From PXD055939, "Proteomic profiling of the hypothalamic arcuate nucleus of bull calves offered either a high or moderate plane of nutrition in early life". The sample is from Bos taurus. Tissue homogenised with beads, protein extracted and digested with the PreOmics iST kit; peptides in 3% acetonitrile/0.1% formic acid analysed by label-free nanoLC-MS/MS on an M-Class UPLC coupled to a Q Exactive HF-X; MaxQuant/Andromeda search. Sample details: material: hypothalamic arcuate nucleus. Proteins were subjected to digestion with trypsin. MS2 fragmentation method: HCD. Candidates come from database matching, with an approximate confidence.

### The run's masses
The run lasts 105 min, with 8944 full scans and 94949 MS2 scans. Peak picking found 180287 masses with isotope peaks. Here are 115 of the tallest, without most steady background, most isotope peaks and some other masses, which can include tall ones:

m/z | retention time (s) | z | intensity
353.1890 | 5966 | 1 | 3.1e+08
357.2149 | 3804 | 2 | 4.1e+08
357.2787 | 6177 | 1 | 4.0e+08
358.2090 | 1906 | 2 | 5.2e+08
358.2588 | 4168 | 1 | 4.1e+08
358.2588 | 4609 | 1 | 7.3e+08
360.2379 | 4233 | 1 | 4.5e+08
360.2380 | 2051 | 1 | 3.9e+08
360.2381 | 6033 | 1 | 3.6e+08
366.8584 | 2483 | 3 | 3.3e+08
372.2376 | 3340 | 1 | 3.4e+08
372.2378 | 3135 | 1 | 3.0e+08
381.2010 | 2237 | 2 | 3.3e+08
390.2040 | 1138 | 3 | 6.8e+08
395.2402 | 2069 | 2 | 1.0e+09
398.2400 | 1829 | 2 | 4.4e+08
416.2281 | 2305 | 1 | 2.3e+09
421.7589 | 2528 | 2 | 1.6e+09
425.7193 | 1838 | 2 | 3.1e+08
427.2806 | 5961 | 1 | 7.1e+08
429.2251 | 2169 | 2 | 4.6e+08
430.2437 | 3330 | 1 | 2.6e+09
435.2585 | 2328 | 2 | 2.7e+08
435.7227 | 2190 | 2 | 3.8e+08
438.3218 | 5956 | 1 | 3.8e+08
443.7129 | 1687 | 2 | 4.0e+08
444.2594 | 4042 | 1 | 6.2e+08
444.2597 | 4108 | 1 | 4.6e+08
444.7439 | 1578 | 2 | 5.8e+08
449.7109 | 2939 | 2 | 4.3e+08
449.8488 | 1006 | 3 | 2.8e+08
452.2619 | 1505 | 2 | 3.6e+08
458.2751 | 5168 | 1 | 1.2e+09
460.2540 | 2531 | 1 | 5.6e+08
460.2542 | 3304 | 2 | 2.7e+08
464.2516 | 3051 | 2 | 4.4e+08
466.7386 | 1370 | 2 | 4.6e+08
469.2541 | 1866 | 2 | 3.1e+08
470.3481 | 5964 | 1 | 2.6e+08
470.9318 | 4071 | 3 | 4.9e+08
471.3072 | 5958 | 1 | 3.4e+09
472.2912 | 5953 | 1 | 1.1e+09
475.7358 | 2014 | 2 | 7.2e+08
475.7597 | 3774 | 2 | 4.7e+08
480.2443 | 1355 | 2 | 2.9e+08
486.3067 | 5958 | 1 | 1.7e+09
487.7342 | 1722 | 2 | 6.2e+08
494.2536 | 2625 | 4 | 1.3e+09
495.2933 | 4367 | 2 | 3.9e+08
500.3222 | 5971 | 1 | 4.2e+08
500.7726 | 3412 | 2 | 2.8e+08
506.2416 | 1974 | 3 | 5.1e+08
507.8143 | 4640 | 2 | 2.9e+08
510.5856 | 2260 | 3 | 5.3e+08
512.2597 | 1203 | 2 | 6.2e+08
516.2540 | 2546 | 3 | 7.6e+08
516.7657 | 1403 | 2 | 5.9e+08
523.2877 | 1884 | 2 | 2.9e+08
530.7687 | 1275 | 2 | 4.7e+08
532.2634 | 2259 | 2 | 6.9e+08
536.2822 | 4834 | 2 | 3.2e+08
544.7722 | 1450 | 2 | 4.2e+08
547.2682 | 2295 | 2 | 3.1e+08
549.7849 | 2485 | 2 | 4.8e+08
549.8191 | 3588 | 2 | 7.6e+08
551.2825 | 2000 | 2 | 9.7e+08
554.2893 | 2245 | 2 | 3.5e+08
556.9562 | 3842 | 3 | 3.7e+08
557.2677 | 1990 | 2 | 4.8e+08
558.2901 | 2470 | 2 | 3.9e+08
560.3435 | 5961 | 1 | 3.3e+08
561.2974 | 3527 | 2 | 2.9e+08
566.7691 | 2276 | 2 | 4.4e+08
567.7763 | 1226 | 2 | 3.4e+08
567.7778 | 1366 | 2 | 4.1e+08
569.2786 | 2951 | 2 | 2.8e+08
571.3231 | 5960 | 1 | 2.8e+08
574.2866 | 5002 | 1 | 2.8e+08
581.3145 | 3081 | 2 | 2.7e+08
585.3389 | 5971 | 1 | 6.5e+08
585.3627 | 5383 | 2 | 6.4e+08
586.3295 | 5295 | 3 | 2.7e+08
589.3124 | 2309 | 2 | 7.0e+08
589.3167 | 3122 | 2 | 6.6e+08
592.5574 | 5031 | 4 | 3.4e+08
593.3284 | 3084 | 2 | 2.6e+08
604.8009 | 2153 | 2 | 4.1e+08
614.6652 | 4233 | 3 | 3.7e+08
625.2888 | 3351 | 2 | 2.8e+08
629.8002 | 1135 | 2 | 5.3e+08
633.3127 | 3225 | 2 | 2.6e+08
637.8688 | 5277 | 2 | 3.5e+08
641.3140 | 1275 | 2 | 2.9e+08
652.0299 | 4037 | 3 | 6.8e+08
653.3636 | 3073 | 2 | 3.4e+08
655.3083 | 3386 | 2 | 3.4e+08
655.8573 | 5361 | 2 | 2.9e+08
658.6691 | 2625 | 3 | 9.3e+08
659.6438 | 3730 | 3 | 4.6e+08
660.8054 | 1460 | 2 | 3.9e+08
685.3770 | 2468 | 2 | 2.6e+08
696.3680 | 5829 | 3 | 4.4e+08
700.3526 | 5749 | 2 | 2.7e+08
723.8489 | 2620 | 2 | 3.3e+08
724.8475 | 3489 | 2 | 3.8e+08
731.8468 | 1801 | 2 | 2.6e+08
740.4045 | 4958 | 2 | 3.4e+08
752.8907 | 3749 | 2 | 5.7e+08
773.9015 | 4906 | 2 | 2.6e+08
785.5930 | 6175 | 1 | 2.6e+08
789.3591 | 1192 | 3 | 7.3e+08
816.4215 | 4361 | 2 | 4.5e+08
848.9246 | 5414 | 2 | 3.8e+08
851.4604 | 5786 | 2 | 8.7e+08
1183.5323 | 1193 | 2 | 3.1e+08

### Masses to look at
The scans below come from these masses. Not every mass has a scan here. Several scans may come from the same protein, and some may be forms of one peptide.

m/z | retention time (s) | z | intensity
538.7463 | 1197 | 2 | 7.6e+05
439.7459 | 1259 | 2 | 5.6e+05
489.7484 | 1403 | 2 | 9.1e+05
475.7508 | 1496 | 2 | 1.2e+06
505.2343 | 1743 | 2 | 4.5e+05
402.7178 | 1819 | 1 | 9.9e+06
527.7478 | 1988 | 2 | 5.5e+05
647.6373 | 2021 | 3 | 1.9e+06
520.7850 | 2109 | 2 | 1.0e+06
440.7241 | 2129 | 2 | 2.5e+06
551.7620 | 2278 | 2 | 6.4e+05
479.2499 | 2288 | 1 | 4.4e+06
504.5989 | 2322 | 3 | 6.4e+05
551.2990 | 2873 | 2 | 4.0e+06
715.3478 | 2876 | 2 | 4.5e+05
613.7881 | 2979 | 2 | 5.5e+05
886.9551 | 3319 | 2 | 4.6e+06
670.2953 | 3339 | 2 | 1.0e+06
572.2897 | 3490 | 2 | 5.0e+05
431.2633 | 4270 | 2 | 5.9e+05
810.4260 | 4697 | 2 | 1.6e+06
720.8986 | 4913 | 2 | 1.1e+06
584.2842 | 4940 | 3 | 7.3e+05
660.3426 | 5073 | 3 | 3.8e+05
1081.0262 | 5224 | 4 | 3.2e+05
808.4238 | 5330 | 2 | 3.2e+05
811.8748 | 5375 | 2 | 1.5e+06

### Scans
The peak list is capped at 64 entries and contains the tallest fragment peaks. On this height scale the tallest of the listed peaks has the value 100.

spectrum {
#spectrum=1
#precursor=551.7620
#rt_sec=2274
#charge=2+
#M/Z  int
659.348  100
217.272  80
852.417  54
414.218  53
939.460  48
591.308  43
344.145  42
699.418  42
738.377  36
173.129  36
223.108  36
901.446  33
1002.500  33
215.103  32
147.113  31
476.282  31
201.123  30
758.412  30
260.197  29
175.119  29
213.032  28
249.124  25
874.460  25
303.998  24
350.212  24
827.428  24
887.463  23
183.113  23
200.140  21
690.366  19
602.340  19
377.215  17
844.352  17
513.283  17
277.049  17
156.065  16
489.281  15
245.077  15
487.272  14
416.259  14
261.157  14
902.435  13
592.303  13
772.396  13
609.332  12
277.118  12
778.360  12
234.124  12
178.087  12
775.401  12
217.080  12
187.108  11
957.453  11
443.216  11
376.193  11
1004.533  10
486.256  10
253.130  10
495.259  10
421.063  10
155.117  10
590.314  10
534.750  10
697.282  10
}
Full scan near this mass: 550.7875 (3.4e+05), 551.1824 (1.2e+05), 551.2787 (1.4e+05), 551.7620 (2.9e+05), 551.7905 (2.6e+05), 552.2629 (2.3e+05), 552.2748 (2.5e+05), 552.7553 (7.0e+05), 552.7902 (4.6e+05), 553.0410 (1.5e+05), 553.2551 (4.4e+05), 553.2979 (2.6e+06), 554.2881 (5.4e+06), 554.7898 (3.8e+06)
Candidates:
  YSNFDVTTR (99%)
Source protein: Iduronate 2-sulfatase (IDS, A0AAA9SE69)
Assigned peaks: {"y1": 175.119, "a2": 223.108, "y3": 377.215, "y4": 476.282, "y5": 591.308, "y6": 738.377, "y7": 852.417, "y8": 939.460}

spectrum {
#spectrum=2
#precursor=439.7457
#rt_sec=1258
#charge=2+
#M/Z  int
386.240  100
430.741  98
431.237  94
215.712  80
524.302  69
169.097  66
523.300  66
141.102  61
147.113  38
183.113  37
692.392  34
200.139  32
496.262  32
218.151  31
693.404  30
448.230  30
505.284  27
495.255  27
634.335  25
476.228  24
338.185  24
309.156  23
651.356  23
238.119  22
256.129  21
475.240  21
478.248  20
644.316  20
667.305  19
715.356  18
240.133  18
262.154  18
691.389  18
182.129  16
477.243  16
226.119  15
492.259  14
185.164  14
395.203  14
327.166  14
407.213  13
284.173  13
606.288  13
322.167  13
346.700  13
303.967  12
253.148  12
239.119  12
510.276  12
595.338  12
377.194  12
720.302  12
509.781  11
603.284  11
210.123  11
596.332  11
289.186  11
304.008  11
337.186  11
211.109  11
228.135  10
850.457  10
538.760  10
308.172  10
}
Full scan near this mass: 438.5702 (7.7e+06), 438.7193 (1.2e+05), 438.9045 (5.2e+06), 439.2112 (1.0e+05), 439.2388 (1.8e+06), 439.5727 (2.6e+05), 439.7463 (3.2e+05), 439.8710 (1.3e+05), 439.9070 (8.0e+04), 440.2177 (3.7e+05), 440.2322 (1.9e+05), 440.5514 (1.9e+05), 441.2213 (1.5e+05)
Candidates:
  QVQHPAAK (99%)
Source protein: T-complex protein 1 subunit gamma (CCT3, Q3T0K2)
Assigned peaks: {"internal PA-CO": 141.102, "y1": 147.113, "internal PA": 169.097, "a2": 200.139, "b2-H2O": 210.123, "b2-NH3": 211.109, "y2": 218.151, "b2": 228.135, "internal PAA": 240.133, "y5^2": 262.154, "y3": 289.186, "b6-H2O^2": 322.167, "b3-H2O": 338.185, "internal HPAA": 377.194, "y4": 386.240, "prec-H2O^2": 430.741, "prec-NH3^2": 431.237, "b4-H2O": 475.240, "b4-NH3": 476.228, "y5": 523.300, "y6-NH3": 634.335, "b6-NH3": 644.316, "y6": 651.356, "b7-NH3": 715.356}

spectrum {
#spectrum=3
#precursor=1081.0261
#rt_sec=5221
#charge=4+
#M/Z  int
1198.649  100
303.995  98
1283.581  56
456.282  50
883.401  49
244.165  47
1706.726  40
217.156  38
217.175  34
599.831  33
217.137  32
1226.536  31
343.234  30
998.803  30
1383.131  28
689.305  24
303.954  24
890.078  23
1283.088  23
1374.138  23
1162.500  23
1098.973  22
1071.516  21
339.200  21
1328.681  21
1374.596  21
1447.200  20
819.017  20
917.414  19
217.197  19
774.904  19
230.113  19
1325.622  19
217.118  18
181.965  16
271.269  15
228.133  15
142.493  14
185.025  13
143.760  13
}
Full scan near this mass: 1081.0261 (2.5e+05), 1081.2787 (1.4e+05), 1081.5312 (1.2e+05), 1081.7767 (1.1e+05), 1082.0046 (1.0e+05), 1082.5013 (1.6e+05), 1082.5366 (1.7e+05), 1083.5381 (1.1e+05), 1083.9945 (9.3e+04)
Candidates:
  TQSSGQDGRPQEETHAEEDLQQITVQVEPAC[+57.0215]SVEIVVPK via the M+2 peak (60%)
Source protein: Phosphatidylinositol-4-phosphate 5-kinase type 1 gamma (PIP5K1C, A0A3Q1MBL1), if the peptide is right
Assigned peaks: {"b2": 230.113, "y2": 244.165, "y3": 343.234, "y11^2": 599.831, "b9": 917.414, "b21^2": 1162.500, "y11": 1198.649, "b22^2": 1226.536, "b23^2": 1283.088, "b23^2+i": 1283.581, "b25-H2O^2": 1374.138, "b25^2": 1383.131}

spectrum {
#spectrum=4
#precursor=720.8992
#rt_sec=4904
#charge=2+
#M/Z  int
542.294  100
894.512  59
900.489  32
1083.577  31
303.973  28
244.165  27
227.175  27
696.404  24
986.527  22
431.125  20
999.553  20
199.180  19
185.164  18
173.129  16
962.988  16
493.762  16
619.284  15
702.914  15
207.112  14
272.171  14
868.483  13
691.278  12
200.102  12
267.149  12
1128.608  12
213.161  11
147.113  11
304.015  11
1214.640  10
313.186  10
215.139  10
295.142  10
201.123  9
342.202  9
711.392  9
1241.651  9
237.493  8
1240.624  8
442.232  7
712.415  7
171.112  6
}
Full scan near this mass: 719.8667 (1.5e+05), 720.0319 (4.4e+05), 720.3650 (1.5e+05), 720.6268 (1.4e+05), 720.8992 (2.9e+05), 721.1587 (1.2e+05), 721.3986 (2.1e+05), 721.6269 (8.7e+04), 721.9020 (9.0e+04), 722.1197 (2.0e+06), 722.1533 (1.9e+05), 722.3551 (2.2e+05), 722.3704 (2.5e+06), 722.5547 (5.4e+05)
Candidates:
  AQLEVGFPPVVER (90%)
Source protein: Coenzyme Q10A (COQ10A, F6QTR5)
Assigned peaks: {"b2": 200.102, "b3": 313.186, "b4": 442.232, "y6": 696.404, "y8": 900.489, "y9": 999.553, "y10": 1128.608}

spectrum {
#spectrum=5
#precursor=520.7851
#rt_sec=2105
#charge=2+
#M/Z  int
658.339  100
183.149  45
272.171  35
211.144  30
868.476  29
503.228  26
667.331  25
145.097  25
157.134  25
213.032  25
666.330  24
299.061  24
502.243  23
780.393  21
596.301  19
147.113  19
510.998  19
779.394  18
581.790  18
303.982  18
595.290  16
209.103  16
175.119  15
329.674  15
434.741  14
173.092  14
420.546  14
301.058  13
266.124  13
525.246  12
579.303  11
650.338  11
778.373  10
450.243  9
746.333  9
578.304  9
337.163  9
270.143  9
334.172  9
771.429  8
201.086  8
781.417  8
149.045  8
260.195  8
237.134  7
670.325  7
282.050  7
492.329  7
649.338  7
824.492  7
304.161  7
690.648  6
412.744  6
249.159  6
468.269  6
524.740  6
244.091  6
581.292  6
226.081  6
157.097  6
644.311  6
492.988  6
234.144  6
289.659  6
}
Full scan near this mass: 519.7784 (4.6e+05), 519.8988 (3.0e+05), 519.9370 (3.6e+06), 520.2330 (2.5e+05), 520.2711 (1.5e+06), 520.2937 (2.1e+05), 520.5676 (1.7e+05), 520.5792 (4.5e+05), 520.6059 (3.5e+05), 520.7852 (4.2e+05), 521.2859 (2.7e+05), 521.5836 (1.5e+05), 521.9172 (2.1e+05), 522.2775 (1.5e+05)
Candidates:
  TAPLPVEGEK (90%)
Source protein: Iduronate 2-sulfatase (IDS, A0AAA9SE69)
Assigned peaks: {"a2": 145.097, "y1": 147.113, "b2": 173.092, "b3": 270.143, "y6^2": 329.674, "y8^2": 434.741, "y6": 658.339, "y7": 771.429, "y8": 868.476}
Probable co-eluting peptide: HQALQAEIAGHEPR/3 at m/z 519.60, with y1 175.119, b2 266.124, y2 272.171, b3 337.163, b4 450.243, b5 578.304, y5 595.290, b6 649.338, y6 666.330

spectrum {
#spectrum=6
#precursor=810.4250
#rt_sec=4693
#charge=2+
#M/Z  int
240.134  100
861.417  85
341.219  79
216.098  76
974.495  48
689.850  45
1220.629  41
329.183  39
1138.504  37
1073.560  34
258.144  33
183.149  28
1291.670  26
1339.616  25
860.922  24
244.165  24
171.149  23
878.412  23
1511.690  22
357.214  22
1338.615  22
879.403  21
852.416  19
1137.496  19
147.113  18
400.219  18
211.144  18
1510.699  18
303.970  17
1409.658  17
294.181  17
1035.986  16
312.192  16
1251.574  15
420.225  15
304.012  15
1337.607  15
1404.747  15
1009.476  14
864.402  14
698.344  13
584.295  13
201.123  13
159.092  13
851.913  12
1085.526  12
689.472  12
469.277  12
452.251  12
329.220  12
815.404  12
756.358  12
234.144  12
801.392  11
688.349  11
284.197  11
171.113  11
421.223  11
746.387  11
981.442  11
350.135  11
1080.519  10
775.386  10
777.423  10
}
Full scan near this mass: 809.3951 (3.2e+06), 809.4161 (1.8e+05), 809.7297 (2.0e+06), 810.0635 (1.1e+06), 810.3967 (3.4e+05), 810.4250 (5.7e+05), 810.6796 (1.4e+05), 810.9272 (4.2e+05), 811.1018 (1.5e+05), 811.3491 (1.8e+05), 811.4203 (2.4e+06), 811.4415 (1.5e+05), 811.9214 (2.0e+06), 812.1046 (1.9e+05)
Candidates:
  SQLAFVLYNDQPPK (99%)
Source protein: Deoxyribonuclease-2-alpha (DNASE2, P56541)
Assigned peaks: {"y1": 147.113, "b2": 216.098, "y2": 244.165, "b3": 329.183, "y3": 341.219, "b4": 400.219, "y4-NH3": 452.251, "y4": 469.277, "y5": 584.295, "y6": 698.344, "y7": 861.417, "y8": 974.495, "y9": 1073.560, "y10": 1220.629, "y11": 1291.670, "y12": 1404.747}

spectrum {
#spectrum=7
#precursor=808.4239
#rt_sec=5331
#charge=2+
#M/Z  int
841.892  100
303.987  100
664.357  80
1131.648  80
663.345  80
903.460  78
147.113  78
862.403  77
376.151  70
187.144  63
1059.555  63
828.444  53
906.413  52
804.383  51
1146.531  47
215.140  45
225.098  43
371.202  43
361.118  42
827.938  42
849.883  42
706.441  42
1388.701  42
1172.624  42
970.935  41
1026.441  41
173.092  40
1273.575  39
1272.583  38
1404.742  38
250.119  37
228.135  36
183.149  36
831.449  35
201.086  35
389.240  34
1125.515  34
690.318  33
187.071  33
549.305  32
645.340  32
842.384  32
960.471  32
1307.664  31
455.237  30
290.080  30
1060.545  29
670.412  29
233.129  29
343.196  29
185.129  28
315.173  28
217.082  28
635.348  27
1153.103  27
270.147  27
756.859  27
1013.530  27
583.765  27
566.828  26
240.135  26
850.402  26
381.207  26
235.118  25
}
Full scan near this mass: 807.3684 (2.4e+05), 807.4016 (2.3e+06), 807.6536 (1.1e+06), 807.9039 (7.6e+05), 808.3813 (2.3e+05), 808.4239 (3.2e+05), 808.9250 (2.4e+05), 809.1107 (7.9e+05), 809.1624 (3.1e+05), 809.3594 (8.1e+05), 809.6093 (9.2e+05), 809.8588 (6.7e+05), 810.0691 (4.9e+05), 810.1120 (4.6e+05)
Candidates:
  LNSELDLDDVILEK (90%)
Source protein: Required for meiotic nuclear division 1 homolog (RMND1, F1MS81)
Assigned peaks: {"y1": 147.113, "b2": 228.135, "y3": 389.240, "y7": 831.449, "y9": 1059.555, "y12": 1388.701}

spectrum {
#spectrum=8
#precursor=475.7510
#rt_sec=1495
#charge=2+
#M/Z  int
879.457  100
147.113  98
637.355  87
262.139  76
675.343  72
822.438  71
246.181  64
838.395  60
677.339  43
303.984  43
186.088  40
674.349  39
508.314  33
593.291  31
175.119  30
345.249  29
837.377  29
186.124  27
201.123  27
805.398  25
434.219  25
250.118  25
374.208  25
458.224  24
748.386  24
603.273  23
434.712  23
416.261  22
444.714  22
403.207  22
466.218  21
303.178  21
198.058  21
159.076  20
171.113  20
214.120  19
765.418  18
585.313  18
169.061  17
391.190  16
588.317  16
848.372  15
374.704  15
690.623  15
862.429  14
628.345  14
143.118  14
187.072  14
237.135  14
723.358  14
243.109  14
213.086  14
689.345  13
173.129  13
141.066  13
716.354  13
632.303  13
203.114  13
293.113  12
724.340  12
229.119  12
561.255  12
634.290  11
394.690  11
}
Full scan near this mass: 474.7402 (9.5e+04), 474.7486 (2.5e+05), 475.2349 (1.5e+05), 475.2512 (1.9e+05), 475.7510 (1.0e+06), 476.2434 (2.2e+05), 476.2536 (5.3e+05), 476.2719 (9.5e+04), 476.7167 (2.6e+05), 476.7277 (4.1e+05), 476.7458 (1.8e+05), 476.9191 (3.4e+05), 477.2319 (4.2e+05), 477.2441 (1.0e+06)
Candidates:
  AGGQEYVVK (99%)
Source protein: Periplakin (PPL, F1N2K8)
Assigned peaks: {"y1": 147.113, "b3": 186.088, "internal GGQ": 243.109, "y2": 246.181, "y3": 345.249, "y6-H2O^2": 374.208, "y7-NH3^2": 403.207, "y4": 508.314, "y5": 637.355, "y6-NH3": 748.386, "y6": 765.418, "y7": 822.438, "y8-NH3": 862.429, "y8": 879.457}

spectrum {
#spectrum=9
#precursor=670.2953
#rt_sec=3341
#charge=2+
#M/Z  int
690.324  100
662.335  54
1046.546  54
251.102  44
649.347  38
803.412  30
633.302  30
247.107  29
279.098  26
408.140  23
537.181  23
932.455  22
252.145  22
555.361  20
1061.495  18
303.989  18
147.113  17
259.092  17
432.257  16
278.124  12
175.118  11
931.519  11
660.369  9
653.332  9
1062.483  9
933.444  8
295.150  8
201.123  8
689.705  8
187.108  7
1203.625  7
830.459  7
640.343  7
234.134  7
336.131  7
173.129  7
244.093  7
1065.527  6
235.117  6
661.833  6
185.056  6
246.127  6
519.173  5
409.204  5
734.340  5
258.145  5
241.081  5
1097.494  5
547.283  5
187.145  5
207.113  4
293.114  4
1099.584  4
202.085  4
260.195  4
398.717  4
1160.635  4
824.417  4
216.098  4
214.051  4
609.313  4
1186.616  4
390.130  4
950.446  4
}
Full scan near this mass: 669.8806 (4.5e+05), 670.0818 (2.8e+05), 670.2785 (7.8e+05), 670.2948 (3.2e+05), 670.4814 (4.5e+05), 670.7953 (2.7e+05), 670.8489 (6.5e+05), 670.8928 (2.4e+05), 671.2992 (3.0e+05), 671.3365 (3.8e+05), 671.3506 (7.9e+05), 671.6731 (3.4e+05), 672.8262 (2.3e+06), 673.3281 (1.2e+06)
Candidates: no confident match

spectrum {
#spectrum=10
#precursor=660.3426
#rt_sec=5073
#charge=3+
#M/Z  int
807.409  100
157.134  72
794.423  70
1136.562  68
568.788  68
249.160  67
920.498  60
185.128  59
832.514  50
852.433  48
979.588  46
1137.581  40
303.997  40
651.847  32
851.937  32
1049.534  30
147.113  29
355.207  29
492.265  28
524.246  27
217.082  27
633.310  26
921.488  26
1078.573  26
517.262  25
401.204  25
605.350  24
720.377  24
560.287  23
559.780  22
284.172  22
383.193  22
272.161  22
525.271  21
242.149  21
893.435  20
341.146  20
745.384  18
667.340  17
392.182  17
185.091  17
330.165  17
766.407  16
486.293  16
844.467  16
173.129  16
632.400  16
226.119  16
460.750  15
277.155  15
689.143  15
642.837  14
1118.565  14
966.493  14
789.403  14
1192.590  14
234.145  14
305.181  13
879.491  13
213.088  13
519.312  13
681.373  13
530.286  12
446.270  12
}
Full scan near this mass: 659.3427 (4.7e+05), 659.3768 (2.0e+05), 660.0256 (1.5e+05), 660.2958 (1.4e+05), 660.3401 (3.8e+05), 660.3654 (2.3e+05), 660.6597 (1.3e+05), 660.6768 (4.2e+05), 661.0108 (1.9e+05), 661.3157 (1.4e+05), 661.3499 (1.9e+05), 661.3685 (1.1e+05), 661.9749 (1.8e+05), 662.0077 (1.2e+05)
Candidates:
  YLDPEYIDRIALPDASK (90%)
Source protein: Dynactin subunit 3 (DCTN3, Q0P5A1)
Assigned peaks: {"y1": 147.113, "y2": 234.145, "a2": 249.160, "b2": 277.155, "y3": 305.181, "b3": 392.182, "y5": 517.262, "y12^2": 681.373, "y14^2": 794.423, "y15^2": 851.937, "y15^2+i": 852.433}

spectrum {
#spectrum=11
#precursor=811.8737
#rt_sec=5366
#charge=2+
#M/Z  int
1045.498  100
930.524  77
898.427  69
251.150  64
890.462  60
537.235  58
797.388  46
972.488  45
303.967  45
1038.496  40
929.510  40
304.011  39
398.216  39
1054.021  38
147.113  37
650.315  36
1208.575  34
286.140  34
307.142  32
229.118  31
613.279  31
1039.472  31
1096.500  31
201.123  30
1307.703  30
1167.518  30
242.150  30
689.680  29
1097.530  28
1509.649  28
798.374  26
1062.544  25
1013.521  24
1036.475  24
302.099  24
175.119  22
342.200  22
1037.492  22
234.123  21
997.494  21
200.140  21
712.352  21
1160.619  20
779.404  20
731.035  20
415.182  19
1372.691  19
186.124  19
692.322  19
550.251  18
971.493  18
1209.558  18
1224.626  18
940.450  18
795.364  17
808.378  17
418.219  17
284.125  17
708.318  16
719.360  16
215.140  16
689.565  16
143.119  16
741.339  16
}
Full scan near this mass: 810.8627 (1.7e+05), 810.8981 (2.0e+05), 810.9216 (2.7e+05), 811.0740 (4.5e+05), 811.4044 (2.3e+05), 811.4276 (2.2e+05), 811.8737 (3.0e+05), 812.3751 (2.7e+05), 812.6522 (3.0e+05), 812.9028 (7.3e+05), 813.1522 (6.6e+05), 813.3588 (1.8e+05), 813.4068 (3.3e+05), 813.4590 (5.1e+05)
Candidates:
  IGDEYFTFITEC[+57.0215]K (99%)
Source protein: T-complex protein 1 subunit gamma (CCT3, Q3T0K2)
Assigned peaks: {"a2": 143.119, "y1": 147.113, "b3": 286.140, "internal GDE": 302.099, "y2": 307.142, "b4": 415.182, "y4": 537.235, "y5": 650.315, "y6": 797.388, "y7": 898.427, "y8": 1045.498, "y9": 1208.575, "y12": 1509.649}

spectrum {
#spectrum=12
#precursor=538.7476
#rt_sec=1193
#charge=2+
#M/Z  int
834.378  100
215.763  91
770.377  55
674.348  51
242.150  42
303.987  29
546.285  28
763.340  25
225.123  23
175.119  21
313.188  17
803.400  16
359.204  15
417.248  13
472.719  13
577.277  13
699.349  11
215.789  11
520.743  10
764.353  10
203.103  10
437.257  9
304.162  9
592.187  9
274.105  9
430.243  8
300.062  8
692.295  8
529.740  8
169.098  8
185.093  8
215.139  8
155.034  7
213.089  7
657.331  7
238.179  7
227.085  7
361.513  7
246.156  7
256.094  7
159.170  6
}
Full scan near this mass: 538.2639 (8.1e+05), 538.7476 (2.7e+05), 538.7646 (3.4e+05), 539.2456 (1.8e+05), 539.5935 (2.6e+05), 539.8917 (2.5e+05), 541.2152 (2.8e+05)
Candidates:
  GDTEQEIER (99%)
Source protein: Periplakin (PPL, F1N2K8)
Assigned peaks: {"y1": 175.119, "b3-H2O": 256.094, "b3": 274.105, "y2": 304.162, "y3": 417.248, "prec-H2O^2": 529.740, "y4": 546.285, "y5-NH3": 657.331, "y5": 674.348, "y6": 803.400}

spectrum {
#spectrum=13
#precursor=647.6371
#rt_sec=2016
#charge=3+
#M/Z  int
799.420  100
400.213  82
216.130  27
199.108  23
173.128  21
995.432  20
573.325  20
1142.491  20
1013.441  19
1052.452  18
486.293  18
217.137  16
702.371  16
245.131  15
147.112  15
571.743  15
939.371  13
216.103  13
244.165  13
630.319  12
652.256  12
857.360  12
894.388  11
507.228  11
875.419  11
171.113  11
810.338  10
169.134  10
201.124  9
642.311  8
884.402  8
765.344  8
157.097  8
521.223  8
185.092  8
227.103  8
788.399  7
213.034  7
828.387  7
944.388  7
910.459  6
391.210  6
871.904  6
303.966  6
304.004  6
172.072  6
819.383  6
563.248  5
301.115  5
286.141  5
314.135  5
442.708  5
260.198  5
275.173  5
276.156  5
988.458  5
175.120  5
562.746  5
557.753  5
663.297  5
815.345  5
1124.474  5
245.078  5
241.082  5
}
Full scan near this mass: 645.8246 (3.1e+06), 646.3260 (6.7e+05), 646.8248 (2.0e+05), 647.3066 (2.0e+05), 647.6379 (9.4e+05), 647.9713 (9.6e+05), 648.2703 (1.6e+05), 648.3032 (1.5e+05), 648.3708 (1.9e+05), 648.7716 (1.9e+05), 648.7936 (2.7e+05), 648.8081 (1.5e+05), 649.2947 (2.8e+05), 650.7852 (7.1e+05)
Candidates:
  TPSPKEEDEEPESPLEK (99%)
Source protein: Nuclear ubiquitous casein and cyclin-dependent kinase substrate 1 (NUCKS1, Q29S11)
Assigned peaks: {"y1": 147.112, "internal PS-CO": 157.097, "a2": 171.113, "internal PS": 185.092, "b2": 199.108, "internal EP": 227.103, "internal ED": 245.078, "y2": 276.156, "b3": 286.141, "internal PES": 314.135, "y7-H2O^2": 391.210, "y7^2": 400.213, "b8^2": 442.708, "y4": 486.293, "b9^2": 507.228, "b10-H2O^2": 562.746, "b10-H2O^2+i": 563.248, "b10^2": 571.743, "y5": 573.325, "y6": 702.371, "y7": 799.420, "y14-H2O^2": 819.383, "y14^2": 828.387, "y15^2": 871.904, "b8": 884.402, "y8-H2O": 910.459, "b9-H2O": 995.432, "b9": 1013.441, "b10-H2O": 1124.474, "b10": 1142.491}
Probable co-eluting peptide: NGETELC[+57.0215]MEGR/2 at m/z 648.27, with b2 172.072, y1 175.120, b3 301.115, y5 652.256, y6 765.344, y7 894.388

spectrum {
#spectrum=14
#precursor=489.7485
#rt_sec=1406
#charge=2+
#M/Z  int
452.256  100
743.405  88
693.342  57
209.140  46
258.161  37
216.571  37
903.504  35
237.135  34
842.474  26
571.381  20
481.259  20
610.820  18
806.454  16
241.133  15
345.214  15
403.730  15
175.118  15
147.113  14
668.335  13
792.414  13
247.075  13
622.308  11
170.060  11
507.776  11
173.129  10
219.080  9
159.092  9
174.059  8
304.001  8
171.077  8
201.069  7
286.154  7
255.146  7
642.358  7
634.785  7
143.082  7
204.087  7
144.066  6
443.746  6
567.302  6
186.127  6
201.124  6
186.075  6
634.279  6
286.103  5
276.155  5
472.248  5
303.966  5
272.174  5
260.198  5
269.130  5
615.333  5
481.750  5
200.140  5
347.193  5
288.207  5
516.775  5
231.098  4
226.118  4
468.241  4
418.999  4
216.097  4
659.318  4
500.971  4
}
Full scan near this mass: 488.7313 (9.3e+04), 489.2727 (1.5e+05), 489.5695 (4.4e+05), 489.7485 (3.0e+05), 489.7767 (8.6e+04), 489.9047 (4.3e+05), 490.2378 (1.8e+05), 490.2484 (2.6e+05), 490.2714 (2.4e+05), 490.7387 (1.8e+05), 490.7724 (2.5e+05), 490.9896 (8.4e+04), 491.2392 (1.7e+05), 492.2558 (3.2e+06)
Candidates:
  WVASSTAEK (99%)
Source protein: Exocyst complex component 1 (EXOC1, F1MC63)
Assigned peaks: {"y1": 147.113, "Imm-W": 159.092, "a2": 258.161, "y2": 276.155, "b2": 286.154, "y3": 347.193, "y6": 622.308, "y7": 693.342, "y8": 792.414}

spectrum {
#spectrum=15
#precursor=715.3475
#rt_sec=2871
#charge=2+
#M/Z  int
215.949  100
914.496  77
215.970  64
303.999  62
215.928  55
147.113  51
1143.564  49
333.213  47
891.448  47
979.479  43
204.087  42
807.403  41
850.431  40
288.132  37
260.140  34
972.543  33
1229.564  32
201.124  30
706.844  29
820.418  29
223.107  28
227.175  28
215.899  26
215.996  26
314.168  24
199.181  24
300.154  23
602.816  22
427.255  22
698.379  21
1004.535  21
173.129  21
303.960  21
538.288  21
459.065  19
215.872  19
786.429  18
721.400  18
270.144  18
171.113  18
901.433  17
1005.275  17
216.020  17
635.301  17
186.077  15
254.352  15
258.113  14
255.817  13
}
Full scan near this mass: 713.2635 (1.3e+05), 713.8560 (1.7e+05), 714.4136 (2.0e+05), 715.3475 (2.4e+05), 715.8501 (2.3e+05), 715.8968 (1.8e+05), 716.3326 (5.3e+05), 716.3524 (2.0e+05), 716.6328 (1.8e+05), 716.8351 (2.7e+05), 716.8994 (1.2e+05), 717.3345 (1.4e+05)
Candidates:
  LSSYEEM[+15.9949]LQSVK (99%)
Source protein: Exocyst complex component 1 (EXOC1, F1MC63)
Assigned peaks: {"y1": 147.113, "a2": 173.129, "b2": 201.124, "b3-H2O": 270.144, "y3": 333.213, "prec-NH3^2": 706.844, "y6": 721.400, "y7": 850.431, "y8": 979.479, "y10": 1229.564}

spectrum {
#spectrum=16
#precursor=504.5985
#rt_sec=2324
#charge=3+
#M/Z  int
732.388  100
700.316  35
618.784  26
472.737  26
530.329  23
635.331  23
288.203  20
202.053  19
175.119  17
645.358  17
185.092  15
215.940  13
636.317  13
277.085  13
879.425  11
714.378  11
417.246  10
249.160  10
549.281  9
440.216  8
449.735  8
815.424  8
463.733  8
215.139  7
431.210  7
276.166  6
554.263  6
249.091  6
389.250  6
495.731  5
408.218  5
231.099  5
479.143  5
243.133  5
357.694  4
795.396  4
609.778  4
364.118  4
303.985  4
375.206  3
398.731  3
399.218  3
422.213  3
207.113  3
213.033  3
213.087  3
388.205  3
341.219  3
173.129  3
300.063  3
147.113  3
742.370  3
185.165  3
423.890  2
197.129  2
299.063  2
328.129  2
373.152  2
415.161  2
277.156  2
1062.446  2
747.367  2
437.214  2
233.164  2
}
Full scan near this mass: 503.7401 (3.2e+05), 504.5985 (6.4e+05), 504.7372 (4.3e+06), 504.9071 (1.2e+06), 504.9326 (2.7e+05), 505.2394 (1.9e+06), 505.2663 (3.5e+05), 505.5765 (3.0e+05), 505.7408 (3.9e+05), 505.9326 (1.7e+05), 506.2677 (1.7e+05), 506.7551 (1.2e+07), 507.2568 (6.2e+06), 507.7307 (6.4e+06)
Candidates:
  IEPDRAQADEVLR (85%)
Source protein: Periplakin (PPL, F1N2K8)
Assigned peaks: {"y1": 175.119, "a2": 215.139, "b2": 243.133, "y2": 288.203, "y11^3": 423.890, "b10-H2O^2": 554.263, "y11^2": 635.331}

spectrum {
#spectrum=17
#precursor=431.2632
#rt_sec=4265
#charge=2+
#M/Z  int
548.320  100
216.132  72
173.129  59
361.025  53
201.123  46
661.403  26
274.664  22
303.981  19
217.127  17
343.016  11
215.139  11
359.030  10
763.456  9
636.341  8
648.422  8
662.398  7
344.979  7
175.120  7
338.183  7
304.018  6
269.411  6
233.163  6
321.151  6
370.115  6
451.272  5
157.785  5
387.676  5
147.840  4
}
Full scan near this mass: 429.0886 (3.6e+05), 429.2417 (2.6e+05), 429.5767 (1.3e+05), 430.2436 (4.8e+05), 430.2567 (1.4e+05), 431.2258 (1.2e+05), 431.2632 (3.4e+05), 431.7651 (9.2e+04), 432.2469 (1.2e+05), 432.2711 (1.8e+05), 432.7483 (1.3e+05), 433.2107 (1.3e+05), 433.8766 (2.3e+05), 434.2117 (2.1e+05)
Candidates:
  SLLPLYR (98%)
Source protein: Deoxyribonuclease-2-alpha (DNASE2, P56541)
Assigned peaks: {"a2": 173.129, "y1": 175.120, "b2": 201.123, "y4^2": 274.664, "y2": 338.183, "y4": 548.320, "y5": 661.403}

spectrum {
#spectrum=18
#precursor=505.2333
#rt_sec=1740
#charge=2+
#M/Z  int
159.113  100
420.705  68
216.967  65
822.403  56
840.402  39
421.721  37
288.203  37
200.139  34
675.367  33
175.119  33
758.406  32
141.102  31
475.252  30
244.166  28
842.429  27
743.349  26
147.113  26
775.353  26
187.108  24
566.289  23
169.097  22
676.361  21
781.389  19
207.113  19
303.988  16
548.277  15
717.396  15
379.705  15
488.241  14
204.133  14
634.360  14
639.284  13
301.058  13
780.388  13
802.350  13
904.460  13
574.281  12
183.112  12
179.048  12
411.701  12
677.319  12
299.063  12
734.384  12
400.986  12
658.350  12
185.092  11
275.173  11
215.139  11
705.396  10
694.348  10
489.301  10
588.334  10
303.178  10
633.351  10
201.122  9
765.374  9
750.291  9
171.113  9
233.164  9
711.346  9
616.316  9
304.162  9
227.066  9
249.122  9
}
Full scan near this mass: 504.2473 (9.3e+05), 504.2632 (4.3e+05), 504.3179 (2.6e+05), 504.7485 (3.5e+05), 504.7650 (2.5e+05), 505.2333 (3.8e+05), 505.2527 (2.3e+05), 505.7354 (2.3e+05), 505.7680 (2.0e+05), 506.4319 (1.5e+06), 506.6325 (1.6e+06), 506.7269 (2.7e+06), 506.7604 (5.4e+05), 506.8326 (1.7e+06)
Candidates:
  EDAQYDLR (90%)
Source protein: Phosphatidylinositol-4-phosphate 5-kinase type 1 gamma (PIP5K1C, A0A3Q1MBL1)
Assigned peaks: {"y1": 175.119, "b2-H2O": 227.066, "y2": 288.203, "y4-H2O": 548.277, "y4": 566.289, "y5-NH3": 677.319, "y5": 694.348}

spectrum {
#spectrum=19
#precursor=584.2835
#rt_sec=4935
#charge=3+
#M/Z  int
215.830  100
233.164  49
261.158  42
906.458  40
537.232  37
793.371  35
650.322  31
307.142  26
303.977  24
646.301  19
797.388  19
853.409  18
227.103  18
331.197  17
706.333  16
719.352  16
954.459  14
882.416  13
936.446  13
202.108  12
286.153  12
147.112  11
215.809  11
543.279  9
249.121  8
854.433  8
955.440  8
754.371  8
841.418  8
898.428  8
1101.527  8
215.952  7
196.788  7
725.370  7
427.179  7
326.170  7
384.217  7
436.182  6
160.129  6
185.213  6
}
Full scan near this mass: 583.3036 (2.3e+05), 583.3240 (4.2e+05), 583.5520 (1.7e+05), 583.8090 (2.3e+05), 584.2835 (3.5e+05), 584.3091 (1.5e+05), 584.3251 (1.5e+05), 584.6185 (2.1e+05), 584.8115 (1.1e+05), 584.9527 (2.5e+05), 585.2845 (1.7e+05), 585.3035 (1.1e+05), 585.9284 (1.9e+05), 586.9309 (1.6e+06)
Compared with scan 11, the neutral mass is about 128.10 Da heavier. The peaks in common include scan 11's y1, y2, y4, y5, y6 and y7. Moved by the same mass: scan 11's b4 to 543.279 (b5 here).
Candidates:
  KIGDEYFTFITEC[+57.0215]K (99%)
Source protein: T-complex protein 1 subunit gamma (CCT3, Q3T0K2)
Assigned peaks: {"y1": 147.112, "y2": 307.142, "y3": 436.182, "y4": 537.232, "b5": 543.279, "y5": 650.322, "b6": 706.333, "y6": 797.388, "b7": 853.409, "y7": 898.428, "b8-H2O": 936.446, "b8": 954.459, "b9": 1101.527}
Probable co-eluting peptide: LFLFGEEPSK/2 at m/z 583.81, with b2 261.158, y3 331.197, y6 646.301, y7 793.371, y8 906.458

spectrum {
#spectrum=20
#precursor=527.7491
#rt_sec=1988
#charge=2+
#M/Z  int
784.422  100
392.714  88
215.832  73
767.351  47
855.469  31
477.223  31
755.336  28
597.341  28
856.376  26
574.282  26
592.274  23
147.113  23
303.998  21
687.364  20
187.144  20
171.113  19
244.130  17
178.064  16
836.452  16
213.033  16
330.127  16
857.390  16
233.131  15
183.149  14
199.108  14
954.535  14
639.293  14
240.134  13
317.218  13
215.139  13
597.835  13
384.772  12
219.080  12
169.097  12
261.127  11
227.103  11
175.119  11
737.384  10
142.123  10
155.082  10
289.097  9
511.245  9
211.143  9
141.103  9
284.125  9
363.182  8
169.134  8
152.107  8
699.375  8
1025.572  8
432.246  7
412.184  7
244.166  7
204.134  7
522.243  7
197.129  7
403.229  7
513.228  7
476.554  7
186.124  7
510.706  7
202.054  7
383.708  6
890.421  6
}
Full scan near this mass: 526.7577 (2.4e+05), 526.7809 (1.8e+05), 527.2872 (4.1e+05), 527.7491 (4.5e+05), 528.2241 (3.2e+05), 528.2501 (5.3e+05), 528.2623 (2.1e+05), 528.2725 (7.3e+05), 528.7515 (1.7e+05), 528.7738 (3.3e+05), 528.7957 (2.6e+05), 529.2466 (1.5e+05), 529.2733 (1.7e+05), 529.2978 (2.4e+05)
Candidates:
  TPTYC[+57.0215]DLGK (99%)
Source protein: Non-selective voltage-gated ion channel VDAC3 (VDAC3, Q9MZ13)
Assigned peaks: {"y1": 147.113, "a2": 171.113, "y2-H2O": 186.124, "b2": 199.108, "y2": 204.134, "y3": 317.218, "y4": 432.246, "y8^2": 477.223, "y5": 592.274, "y6": 755.336, "y7": 856.376}

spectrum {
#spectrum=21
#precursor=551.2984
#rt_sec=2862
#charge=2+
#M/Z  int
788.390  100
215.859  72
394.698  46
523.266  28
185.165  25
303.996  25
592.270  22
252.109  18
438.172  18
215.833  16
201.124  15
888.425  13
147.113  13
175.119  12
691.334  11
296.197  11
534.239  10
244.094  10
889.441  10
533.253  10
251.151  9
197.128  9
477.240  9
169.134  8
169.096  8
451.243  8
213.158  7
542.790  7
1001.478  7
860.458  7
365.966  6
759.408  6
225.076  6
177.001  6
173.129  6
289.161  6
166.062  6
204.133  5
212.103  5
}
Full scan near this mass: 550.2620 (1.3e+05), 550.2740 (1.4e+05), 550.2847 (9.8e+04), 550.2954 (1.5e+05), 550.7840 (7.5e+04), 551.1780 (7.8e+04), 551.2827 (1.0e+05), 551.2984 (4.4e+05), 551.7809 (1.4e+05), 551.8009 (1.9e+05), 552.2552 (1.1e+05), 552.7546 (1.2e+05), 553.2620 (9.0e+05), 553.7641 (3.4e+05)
Candidates:
  ISIPVDTSNR (99%)
Source protein: T-complex protein 1 subunit gamma (CCT3, Q3T0K2)
Assigned peaks: {"internal PV-CO": 169.134, "a2": 173.129, "y1": 175.119, "internal PV": 197.128, "b2": 201.124, "y2": 289.161, "b3-H2O": 296.197, "y7^2": 394.698, "y8^2": 451.243, "y4": 477.240, "prec-NH3^2": 542.790, "y5": 592.270, "y6": 691.334, "y7": 788.390}

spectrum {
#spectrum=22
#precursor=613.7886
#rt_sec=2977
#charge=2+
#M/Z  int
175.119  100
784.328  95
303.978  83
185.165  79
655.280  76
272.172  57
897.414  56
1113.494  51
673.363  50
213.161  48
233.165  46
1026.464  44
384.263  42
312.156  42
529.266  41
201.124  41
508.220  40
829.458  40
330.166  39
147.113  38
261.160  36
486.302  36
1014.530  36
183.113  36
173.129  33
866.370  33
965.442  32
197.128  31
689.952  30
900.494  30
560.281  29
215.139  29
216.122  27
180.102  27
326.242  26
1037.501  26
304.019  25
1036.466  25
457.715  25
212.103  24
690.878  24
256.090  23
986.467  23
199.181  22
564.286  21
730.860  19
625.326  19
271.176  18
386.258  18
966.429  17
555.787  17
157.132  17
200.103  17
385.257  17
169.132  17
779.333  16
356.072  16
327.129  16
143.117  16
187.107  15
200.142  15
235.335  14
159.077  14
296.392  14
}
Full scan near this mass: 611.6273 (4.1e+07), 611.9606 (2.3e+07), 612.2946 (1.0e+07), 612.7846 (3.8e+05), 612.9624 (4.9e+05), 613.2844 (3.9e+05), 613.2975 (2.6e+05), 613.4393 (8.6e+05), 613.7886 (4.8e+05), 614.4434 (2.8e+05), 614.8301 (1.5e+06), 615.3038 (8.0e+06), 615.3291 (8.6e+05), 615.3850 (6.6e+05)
Candidates:
  LSELEFC[+57.0215]NSK (99%)
Source protein: Periplakin (PPL, F1N2K8)
Assigned peaks: {"y1": 147.113, "a2": 173.129, "b2-H2O": 183.113, "b2": 201.124, "b3-H2O": 312.156, "b3": 330.166, "y4": 508.220, "y6": 784.328, "y7": 897.414, "y8": 1026.464, "y9": 1113.494}

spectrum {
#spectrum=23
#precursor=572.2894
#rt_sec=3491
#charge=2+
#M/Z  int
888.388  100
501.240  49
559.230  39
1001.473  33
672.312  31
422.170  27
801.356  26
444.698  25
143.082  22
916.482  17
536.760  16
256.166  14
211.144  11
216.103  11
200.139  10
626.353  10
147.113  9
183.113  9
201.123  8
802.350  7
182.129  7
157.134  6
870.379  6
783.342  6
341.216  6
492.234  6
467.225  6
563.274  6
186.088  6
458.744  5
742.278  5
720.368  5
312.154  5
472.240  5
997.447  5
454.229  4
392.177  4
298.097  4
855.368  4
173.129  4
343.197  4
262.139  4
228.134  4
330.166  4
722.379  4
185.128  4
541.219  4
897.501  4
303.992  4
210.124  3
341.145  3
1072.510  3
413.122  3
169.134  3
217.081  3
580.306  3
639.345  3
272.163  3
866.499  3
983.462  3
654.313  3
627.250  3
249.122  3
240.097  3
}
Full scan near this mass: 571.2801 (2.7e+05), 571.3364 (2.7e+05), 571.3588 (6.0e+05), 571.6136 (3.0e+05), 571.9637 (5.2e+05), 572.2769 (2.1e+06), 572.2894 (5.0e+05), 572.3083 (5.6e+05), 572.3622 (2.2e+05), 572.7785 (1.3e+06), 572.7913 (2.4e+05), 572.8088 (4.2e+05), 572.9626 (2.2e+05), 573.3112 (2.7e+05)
Candidates:
  MDSAIPDLGPK (90%)
Source protein: TBC1 domain family member 24 (TBC1D24, Q29RJ2)
Assigned peaks: {"y1": 147.113, "prec-H2O^2": 563.274, "y6": 626.353, "y9": 897.501, "b10": 997.447}

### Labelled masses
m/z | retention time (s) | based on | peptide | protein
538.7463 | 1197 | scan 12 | GDTEQEIER | PPL
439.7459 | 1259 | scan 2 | QVQHPAAK | CCT3
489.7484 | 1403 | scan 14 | WVASSTAEK | EXOC1
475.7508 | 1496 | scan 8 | AGGQEYVVK | PPL
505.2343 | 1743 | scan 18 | EDAQYDLR | PIP5K1C
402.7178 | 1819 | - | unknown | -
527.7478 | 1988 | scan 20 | TPTYC[+57.0215]DLGK | VDAC3
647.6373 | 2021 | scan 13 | TPSPKEEDEEPESPLEK | NUCKS1
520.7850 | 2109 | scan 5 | TAPLPVEGEK | IDS
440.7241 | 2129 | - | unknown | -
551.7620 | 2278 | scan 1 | YSNFDVTTR | IDS
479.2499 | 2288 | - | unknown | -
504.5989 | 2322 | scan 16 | IEPDRAQADEVLR | PPL
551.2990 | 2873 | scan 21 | ISIPVDTSNR | CCT3
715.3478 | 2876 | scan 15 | LSSYEEM[+15.9949]LQSVK | EXOC1
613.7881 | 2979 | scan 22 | LSELEFC[+57.0215]NSK | PPL
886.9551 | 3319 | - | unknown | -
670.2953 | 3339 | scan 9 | unknown | -
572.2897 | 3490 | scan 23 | MDSAIPDLGPK | TBC1D24
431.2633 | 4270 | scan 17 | SLLPLYR | DNASE2
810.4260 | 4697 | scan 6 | SQLAFVLYNDQPPK | DNASE2
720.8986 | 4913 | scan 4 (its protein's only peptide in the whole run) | AQLEVGFPPVVER | COQ10A (rests on one peptide)
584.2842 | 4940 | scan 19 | KIGDEYFTFITEC[+57.0215]K | CCT3
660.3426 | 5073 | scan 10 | YLDPEYIDRIALPDASK | DCTN3
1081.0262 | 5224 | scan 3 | TQSSGQDGRPQEETHAEEDLQQITVQVEPAC[+57.0215]SVEIVVPK via the M+2 peak (uncertain) | PIP5K1C, if the peptide is right
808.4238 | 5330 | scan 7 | LNSELDLDDVILEK | RMND1
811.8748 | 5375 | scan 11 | IGDEYFTFITEC[+57.0215]K | CCT3

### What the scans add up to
- Scans 1 and 5: 2 peptides of Iduronate 2-sulfatase (IDS, A0AAA9SE69). These scans cover residues 345-353 and 364-373 of its 547 residues.
- Scans 2, 11, 19 and 21: 4 peptides of T-complex protein 1 subunit gamma (CCT3, Q3T0K2). These scans cover residues 71-78, 140-149 and 354-367 of its 545 residues.
- Scans 6 and 17: 2 peptides of Deoxyribonuclease-2-alpha (DNASE2, P56541). These scans cover residues 81-87 and 91-104 of its 365 residues.
- Scans 8, 12, 16 and 22: 4 peptides of Periplakin (PPL, F1N2K8). These scans cover residues 1099-1107, 1112-1124, 1622-1630 and 1656-1665 of its 1871 residues.
- Scans 14 and 15: 2 peptides of Exocyst complex component 1 (EXOC1, F1MC63). These scans cover residues 100-108 and 242-253 of its 919 residues.